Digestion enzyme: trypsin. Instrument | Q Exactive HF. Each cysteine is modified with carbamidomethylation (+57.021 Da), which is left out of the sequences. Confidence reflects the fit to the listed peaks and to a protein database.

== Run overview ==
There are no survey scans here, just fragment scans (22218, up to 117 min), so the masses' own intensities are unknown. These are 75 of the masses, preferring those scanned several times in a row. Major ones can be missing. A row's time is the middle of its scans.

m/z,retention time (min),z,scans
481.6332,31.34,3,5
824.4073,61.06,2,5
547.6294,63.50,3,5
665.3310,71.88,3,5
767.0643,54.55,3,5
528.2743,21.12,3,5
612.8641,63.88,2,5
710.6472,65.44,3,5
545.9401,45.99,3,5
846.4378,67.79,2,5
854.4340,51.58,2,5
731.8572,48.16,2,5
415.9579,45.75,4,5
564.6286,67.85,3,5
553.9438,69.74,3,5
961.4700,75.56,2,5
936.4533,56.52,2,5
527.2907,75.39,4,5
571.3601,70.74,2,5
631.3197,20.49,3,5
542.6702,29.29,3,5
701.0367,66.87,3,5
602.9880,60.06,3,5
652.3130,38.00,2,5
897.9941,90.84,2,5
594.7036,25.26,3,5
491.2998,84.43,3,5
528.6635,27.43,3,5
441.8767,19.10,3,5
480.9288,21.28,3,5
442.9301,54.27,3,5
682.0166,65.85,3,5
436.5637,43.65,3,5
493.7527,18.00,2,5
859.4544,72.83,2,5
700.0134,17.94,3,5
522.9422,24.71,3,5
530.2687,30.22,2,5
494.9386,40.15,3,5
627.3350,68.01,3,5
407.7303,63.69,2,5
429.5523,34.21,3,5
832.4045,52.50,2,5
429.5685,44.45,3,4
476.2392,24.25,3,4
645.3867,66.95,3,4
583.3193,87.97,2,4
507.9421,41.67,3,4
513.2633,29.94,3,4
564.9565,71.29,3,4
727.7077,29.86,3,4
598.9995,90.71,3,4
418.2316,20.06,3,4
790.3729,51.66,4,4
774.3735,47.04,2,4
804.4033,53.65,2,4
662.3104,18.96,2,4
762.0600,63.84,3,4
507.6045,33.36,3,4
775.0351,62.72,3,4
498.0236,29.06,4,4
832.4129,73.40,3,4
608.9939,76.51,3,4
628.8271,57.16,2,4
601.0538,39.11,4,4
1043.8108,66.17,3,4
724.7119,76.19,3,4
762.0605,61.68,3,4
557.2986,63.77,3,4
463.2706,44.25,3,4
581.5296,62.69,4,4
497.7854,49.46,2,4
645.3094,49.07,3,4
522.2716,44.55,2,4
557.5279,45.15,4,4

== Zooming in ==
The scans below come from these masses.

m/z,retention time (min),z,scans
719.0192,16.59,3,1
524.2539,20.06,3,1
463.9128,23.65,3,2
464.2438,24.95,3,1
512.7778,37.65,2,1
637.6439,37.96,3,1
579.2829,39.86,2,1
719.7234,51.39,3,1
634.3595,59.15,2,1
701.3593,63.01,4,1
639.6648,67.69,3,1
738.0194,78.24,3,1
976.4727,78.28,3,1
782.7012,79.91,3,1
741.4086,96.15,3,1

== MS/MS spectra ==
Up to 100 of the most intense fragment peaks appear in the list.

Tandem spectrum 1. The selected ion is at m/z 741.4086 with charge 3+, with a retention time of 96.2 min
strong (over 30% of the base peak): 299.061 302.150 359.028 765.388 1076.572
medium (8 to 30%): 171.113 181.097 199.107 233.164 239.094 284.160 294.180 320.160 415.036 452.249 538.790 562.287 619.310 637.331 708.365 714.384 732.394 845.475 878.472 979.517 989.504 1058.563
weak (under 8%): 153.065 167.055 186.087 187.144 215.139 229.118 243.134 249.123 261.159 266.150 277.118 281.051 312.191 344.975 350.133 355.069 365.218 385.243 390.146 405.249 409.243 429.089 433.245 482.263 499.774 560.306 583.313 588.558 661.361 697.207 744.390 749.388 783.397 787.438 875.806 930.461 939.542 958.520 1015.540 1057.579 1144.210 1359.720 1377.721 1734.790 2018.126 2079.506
Ion assignments:
ion	m/z
y2	294.180
y3	365.218
y4	452.249
y6	637.331
y7	708.365
y8	765.388
y9	878.472
y10	979.517
y11	1076.572
y11 2+	538.790
b3	320.160
b4	433.245
b5	562.287
b6	619.310
b7	732.394
b8	845.475
y11-H2O	1058.563
y14-H2O	1359.720
b3-H2O	302.150
b7-H2O	714.384
b10-H2O	1015.540
a4	405.249
internal-GI	171.113
internal-PT-H2O	181.097
internal-GQ	186.087
internal-IT-CO	187.144
internal-PT	199.107
internal-IT	215.139
internal-FL-CO	233.164
internal-LE	243.134
internal-TF	249.123
internal-FL	261.159
internal-LPT	312.191
internal-GIIT	385.243
Best hit: ATFLEGIITSLPTLGAGQSAFK (confident, 99%)

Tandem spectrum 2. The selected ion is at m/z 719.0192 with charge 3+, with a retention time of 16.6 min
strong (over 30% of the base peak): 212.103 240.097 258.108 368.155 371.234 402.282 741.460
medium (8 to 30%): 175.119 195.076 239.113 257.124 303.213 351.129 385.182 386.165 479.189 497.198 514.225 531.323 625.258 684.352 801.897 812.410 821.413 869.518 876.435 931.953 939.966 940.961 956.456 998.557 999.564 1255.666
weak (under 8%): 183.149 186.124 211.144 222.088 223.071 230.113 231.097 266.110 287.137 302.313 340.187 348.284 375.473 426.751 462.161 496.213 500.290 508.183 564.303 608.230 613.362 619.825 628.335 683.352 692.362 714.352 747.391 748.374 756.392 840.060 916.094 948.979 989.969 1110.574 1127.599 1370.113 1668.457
Ion assignments:
ion	m/z
y2	303.213
y3	402.282
y4	531.323
y6	741.460
y6 2+	371.234
y7	869.518
y8	998.557
y9	1127.599
y9 2+	564.303
y10	1255.666
y10 2+	628.335
y11 2+	692.362
y12 2+	756.392
y15 2+	948.979
b2	258.108
b3	386.165
b4	514.225
y7-NH3 2+	426.751
y9-NH3	1110.574
y10-NH3 2+	619.825
y11-H2O 2+	683.352
y12-H2O 2+	747.391
y14-NH3 2+	876.435
y15-H2O 2+	939.966
b2-H2O	240.097
b3-H2O	368.155
b4-H2O	496.213
b4-NH3	497.198
b5-H2O	625.258
a2	230.113
internal-PL-CO	183.149
internal-PL	211.144
internal-QQ	257.124
internal-PLE	340.187
internal-QQQ	385.182
y8 isotope	999.564
Best hit: EQQQEQQQEEQPLEVRK at M+1 (possible, 60%); else EQQQEEQQEEQPLEVRK (unlikely, 30%)
Another sequence also explains some of the peaks.

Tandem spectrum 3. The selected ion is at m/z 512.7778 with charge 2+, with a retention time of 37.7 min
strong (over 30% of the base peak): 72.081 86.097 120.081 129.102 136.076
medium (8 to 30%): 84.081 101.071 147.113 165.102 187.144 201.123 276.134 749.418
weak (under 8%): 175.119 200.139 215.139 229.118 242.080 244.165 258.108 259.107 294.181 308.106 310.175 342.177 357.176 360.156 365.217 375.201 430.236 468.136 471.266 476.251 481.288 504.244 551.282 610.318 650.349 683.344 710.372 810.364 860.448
Ion assignments:
ion	m/z
y1	147.113
y2	294.181
y3	365.217
y5	551.282
y6	650.349
y7	749.418
b2	276.134
b3	375.201
y1-H2O	129.102
y4-H2O	476.251
y8-NH3	860.448
y8-H2O 2+	430.236
b2-NH3	259.107
internal-GEA	258.108
internal-VGEA	357.176
immonium V	72.081
immonium K-NH3	84.081
immonium Q	101.071
immonium F	120.081
Best hit: FQVVGEAFK (confident, 99%)

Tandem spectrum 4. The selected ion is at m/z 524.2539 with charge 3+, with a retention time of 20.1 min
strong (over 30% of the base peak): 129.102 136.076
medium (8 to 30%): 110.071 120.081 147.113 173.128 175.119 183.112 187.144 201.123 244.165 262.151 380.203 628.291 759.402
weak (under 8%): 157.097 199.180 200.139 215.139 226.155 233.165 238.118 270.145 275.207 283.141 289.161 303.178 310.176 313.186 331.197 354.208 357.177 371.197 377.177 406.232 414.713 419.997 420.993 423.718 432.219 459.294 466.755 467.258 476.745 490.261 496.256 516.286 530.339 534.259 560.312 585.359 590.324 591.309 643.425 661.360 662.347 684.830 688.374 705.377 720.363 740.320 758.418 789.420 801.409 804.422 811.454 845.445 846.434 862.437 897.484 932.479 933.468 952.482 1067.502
Ion assignments:
ion	m/z
y1	175.119
y2	303.178
y3	432.219
y4	560.312
y5	688.374
y6	789.420
y7	952.482
y7 2+	476.745
y8	1067.502
y8 2+	534.259
y10 2+	628.291
y11 2+	684.830
immonium Y	136.076
Best hit: TTLGMDYTQKEQR (confident, 99%)

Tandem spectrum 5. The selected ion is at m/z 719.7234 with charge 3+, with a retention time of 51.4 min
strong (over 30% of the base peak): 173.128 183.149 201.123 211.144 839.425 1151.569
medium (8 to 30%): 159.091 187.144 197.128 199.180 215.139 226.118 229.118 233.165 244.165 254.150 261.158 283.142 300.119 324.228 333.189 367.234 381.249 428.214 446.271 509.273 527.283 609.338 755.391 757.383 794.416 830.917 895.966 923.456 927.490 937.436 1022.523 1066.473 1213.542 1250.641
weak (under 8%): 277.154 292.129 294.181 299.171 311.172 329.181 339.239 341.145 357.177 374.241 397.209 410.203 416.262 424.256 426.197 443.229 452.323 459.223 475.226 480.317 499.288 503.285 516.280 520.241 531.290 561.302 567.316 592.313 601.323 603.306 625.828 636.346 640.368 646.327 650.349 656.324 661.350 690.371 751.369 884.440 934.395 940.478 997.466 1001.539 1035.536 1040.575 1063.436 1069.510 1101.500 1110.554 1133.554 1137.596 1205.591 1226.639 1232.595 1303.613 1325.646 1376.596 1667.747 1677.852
Ion assignments:
ion	m/z
y3	333.189
y4	446.271
y5	609.338
y7	794.416
y8	923.456
y9	1022.523
y10	1151.569
y11	1250.641
y11 2+	625.828
y15	1677.852
y15 2+	839.425
y16 2+	895.966
b3	254.150
b4	367.234
b5	480.317
y5-NH3	592.313
y10-H2O	1133.554
y15-NH3 2+	830.917
a4	339.239
a5	452.323
internal-PSD	300.119
internal-PLI	324.228
internal-PSDK	428.214
internal-PSDKV	527.283
internal-PSDKVE	656.324
Best hit: GVPLIPSDKVEVEGQYLTGR (possible, 50%); else GVPIIPSDKVEVEGQYLTGR (possible, 50%)
These differ only by I and L, which have the same mass.

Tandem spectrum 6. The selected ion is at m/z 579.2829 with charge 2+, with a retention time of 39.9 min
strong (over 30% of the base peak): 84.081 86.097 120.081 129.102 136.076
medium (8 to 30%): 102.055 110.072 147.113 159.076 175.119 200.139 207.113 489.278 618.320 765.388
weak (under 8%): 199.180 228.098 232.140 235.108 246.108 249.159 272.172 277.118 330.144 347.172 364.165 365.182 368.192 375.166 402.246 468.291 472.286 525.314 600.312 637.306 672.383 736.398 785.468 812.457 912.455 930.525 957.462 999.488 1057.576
Ion assignments:
ion	m/z
y1	175.119
y2	232.140
y4	402.246
y5	489.278
y6	618.320
y7	765.388
y8	912.455
y9	999.488
b2	159.076
b3	246.108
y6-H2O	600.312
b3-H2O	228.098
b4-H2O	375.166
internal-SF-CO	207.113
internal-SF	235.108
internal-FE	277.118
immonium L/I	86.097
immonium E	102.055
immonium F	120.081
Best hit: SASFFESGIGR (confident, 99%)

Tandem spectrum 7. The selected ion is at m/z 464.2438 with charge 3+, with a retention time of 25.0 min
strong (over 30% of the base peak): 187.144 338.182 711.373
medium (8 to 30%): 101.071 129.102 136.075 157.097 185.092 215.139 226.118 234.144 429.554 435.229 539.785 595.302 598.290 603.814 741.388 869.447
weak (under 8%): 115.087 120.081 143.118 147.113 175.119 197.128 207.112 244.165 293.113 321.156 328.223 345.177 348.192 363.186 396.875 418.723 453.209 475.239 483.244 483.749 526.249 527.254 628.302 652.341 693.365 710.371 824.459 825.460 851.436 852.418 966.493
Ion assignments:
ion	m/z
y1	175.119
y2	338.182
y3	453.209
y6 2+	418.723
y7 2+	483.244
y8 2+	539.785
y9 2+	603.814
y10 2+	652.341
y10 3+	435.229
b2	185.092
y2-NH3	321.156
y9-NH3 2+	595.302
a2	157.097
immonium Q	101.071
immonium Y	136.075
y7 2+ isotope	483.749
Best hit: SPQLENLRDYR (probable, 85%); else none of these (unlikely, 15%)

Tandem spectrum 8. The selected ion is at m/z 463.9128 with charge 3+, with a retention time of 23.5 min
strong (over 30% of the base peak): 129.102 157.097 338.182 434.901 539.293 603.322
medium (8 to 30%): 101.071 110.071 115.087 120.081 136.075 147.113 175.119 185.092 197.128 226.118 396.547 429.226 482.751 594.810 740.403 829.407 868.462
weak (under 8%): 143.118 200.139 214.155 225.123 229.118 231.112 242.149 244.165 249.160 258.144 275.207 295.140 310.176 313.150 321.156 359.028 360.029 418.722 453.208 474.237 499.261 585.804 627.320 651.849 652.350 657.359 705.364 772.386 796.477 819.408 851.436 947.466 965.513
Ion assignments:
ion	m/z
y1	175.119
y2	338.182
y3	453.208
y6 2+	418.722
y7 2+	482.751
y8 2+	539.293
y9 2+	603.322
y10 2+	651.849
y10 3+	434.901
b2	185.092
b3	313.150
y2-NH3	321.156
y5-NH3	705.364
y6-NH3	819.408
y7-NH3	947.466
y7-NH3 2+	474.237
y9-NH3 2+	594.810
b3-H2O	295.140
a2	157.097
internal-QL-CO	214.155
internal-PQ	226.118
internal-QL	242.149
internal-NLRD	499.261
immonium Q	101.071
immonium Y	136.075
y10 2+ isotope	652.350
Best hit: SPQLQNLRDYR (confident, 99%)

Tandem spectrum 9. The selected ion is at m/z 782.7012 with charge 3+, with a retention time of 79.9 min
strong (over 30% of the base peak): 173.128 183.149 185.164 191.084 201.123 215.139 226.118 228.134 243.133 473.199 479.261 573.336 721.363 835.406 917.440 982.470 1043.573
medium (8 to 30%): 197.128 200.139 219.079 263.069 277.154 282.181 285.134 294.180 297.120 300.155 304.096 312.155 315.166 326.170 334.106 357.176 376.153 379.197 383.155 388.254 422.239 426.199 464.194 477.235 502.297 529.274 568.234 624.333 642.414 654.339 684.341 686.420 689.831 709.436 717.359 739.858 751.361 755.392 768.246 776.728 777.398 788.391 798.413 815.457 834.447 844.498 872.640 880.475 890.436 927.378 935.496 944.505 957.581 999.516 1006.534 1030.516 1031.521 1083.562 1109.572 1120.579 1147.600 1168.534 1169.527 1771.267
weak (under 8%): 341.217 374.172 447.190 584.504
Ion assignments:
ion	m/z
y2	294.180
y4	422.239
y5	479.261
y7	721.363
y8	835.406
y9	982.470
y11	1168.534
b2	219.079
b7	717.359
b8	788.391
b9	917.440
b10	1030.516
y2-NH3	277.154
a2	191.084
internal-ADK	315.166
internal-M[+15.9949]DA	334.106
internal-IM[+15.9949]D	376.153
internal-IM[+15.9949]DA	447.190
b10 isotope	1031.521
y11 isotope	1169.527
Best hit: SMADKLAAEIM[+15.9949]DAFNNQGGAFK at M+1 (confident, 99%)

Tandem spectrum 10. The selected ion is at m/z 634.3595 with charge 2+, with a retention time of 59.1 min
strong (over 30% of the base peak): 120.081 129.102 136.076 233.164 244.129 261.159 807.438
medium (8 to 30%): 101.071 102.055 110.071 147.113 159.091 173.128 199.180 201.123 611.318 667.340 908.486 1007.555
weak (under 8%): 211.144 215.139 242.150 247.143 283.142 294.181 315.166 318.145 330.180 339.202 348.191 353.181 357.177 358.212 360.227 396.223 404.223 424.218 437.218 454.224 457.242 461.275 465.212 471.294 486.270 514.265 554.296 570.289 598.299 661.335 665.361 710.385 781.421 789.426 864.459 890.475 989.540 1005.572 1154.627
Ion assignments:
ion	m/z
y1	147.113
y2	294.181
y3	457.242
y4	554.296
y5	611.318
y6	710.385
y7	807.438
y7 2+	404.223
y8	908.486
y9	1007.555
y10	1154.627
b2	261.159
b3	360.227
b4	461.275
y1-H2O	129.102
y8-H2O	890.475
y9-H2O	989.540
a2	233.164
internal-VT-CO	173.128
internal-VT	201.123
internal-FV	247.143
internal-GPY	318.145
internal-FVT-H2O	330.180
internal-FVT	348.191
internal-GPYF	465.212
internal-PVGPY	514.265
internal-PVGPYF	661.335
immonium F	120.081
immonium Y	136.076
Best hit: IFVTPVGPYFK (confident, 99%)

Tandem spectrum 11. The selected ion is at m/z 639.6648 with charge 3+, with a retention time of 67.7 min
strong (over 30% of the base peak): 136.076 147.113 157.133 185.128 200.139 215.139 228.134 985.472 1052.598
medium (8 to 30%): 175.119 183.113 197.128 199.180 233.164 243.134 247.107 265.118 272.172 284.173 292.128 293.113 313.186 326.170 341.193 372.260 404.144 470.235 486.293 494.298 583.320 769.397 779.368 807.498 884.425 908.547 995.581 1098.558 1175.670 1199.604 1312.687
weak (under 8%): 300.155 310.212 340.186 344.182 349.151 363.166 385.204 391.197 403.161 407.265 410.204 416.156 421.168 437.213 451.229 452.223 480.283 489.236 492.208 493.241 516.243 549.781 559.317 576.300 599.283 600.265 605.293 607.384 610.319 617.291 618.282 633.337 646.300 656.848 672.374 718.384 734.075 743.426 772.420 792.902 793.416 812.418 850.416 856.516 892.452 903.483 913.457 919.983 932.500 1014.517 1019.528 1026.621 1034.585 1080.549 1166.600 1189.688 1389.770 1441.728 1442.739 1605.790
Ion assignments:
ion	m/z
y1	147.113
y2	284.173
y3	341.193
y4	470.235
y5	583.320
y6	769.397
y6 2+	385.204
y7	884.425
y8	985.472
y8 2+	493.241
y9	1098.558
y9 2+	549.781
y10	1199.604
y11	1312.687
y11 2+	656.848
y12	1441.728
b2	185.128
b3	313.186
b5	605.293
b8	932.500
y4-H2O	452.223
y9-H2O	1080.549
a2	157.133
internal-IEG	300.155
internal-ELT-H2O	326.170
internal-ELT	344.182
internal-AQY	363.166
internal-TDW	403.161
internal-IEGH	437.213
internal-AQYE	492.208
internal-LTDW	516.243
immonium Y	136.076
y12 isotope	1442.739
Best hit: LAQYELTLTDWIEGHK (confident, 99%)

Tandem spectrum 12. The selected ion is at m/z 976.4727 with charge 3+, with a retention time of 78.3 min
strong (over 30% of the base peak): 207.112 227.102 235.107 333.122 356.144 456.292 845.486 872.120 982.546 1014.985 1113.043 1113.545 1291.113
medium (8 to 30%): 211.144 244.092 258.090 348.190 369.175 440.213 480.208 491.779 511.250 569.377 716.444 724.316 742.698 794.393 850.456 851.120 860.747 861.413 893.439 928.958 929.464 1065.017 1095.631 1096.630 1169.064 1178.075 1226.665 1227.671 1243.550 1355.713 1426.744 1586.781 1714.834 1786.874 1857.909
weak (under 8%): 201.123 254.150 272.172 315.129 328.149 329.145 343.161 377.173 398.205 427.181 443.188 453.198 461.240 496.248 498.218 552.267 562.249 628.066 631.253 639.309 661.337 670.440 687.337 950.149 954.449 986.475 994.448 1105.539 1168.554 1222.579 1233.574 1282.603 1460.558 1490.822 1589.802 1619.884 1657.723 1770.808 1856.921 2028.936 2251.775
Ion assignments:
ion	m/z
y4	456.292
y5	569.377
y6	716.444
y7	845.486
y8	982.546
y8 2+	491.779
y9	1095.631
y10	1226.665
y11	1355.713
y12	1426.744
y13	1586.781
y14	1714.834
y15 2+	893.439
y16	1856.921
y16 2+	928.958
y17 2+	986.475
y18 2+	1014.985
y20 2+	1113.043
y23 3+	860.747
b2	235.107
b3	348.190
y21-H2O 2+	1168.554
y21-NH3 2+	1169.064
y22-NH3 2+	1233.574
a2	207.112
internal-IP	211.144
internal-PE	227.102
internal-GDA	244.092
internal-PVG	254.150
internal-GDAA	315.129
internal-VGDA	343.161
internal-PEE	356.144
internal-PVGD	369.175
internal-PVGDA	440.213
internal-PEEP	453.198
internal-PVGDAA	511.250
internal-PEEPV	552.267
y16 2+ isotope	929.464
y9 isotope	1096.630
y20 2+ isotope	1113.545
y10 isotope	1227.671
y16 isotope	1857.909
Best hit: AYIPEEPVGDAAQCAEMIHEFLPIAR (confident, 99%)

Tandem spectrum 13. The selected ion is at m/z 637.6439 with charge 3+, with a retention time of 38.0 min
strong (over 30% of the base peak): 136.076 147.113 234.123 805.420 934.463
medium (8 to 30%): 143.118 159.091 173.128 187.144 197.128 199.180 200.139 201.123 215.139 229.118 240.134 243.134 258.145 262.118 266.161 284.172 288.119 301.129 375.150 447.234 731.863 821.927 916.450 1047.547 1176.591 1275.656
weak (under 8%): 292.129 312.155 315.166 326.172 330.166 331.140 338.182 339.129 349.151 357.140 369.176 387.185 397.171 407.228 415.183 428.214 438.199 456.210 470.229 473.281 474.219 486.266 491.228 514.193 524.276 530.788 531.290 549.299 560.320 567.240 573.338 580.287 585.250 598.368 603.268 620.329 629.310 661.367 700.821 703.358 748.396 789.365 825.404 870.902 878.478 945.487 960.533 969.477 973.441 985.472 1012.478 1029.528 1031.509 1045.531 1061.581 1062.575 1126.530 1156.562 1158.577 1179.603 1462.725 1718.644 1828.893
Ion assignments:
ion	m/z
y1	147.113
y2	284.172
y3	447.234
y4	560.320
y5	661.367
y6	748.396
y7	805.420
y8	934.463
y9	1047.547
y9 2+	524.276
y10	1176.591
y11	1275.656
y15 2+	825.404
b2	262.118
b3	349.151
y2-H2O	266.161
y8-H2O	916.450
y9-H2O	1029.528
y10-H2O	1158.577
y10-NH3 2+	580.287
b3-H2O	331.140
a2	234.123
internal-TI-CO	187.144
internal-TI-H2O	197.128
internal-EV-CO	201.123
internal-TI	215.139
internal-EV	229.118
internal-EI	243.134
internal-TGE	288.119
internal-YH	301.129
internal-STGE	375.150
internal-TGEV	387.185
internal-GEVE	415.183
immonium Y	136.076
Best hit: NFSTGEVEIEGSTIYHK (confident, 99%)

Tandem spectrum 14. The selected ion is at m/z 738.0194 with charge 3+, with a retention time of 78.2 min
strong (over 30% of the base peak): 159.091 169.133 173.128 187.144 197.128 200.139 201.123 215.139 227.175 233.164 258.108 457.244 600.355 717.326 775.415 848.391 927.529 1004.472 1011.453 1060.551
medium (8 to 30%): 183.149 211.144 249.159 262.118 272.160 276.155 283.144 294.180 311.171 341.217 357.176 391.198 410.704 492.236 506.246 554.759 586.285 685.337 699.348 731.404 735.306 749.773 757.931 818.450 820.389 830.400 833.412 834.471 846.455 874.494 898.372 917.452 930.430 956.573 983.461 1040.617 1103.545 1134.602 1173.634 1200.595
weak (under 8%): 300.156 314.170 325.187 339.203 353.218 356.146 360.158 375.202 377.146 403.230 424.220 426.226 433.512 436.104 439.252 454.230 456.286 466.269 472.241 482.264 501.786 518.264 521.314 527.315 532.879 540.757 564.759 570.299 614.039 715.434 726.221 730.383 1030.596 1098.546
Ion assignments:
ion	m/z
y2	294.180
y3	457.244
y4	586.285
y5	717.326
y6	830.400
y8	1004.472
y9	1103.545
y10	1200.595
b5	570.299
b6	685.337
b7	848.391
b8	1011.453
b9 2+	554.759
y15-H2O 2+	930.430
a8	983.461
Best hit: LGYHVDYYPVSSLMEYFK at M+1 (confident, 99%)

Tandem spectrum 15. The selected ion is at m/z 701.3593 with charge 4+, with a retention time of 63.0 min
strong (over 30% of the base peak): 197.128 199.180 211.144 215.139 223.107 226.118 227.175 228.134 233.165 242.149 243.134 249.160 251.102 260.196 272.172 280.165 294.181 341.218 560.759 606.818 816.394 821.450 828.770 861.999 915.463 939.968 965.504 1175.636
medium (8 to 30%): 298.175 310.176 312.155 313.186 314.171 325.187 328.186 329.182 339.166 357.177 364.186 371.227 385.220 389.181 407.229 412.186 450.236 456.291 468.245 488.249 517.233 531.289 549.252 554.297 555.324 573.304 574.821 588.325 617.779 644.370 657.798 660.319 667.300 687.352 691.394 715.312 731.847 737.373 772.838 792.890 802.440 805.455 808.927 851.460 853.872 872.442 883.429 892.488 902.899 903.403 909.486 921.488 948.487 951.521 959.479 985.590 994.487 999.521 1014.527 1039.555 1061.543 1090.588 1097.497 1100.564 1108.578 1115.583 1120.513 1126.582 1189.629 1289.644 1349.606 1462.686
Ion assignments:
ion	m/z
y4	531.289
y5	644.370
y7	802.440
y8	965.504
y10	1175.636
y10 2+	588.325
y16 2+	892.488
y18 2+	1039.555
b13 2+	715.312
y3-NH3	385.220
y5-NH3 2+	314.171
y8-NH3	948.487
y9-NH3	1061.543
b12-H2O 2+	657.798
Best hit: THVDKGSM[+15.9949]FN[+0.9840]TPPVVPIYSALENLR (unlikely, 30%); else THVDKGSM[+15.9949]FNTPPVVPIYSALENLR at M+1 (unlikely, 20%); else none of these (possible, 50%)
The extra dalton could be deamidation or an isotope peak.

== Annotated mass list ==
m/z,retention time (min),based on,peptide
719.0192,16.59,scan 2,EQQQEQQQEEQPLEVRK at M+1 (uncertain)
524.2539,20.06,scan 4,TTLGMDYTQKEQR
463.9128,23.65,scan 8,SPQLQNLRDYR
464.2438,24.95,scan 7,SPQLENLRDYR
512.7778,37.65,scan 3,FQVVGEAFK
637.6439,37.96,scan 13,NFSTGEVEIEGSTIYHK
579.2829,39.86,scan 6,SASFFESGIGR
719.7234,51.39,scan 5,GVPLIPSDKVEVEGQYLTGR (I or L uncertain)
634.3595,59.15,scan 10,IFVTPVGPYFK
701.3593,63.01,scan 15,THVDKGSM[+15.9949]FN[+0.9840]TPPVVPIYSALENLR (only a guess)
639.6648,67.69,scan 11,LAQYELTLTDWIEGHK
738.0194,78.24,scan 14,LGYHVDYYPVSSLMEYFK at M+1
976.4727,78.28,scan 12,AYIPEEPVGDAAQCAEMIHEFLPIAR
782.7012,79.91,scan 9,SMADKLAAEIM[+15.9949]DAFNNQGGAFK at M+1
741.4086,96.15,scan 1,ATFLEGIITSLPTLGAGQSAFK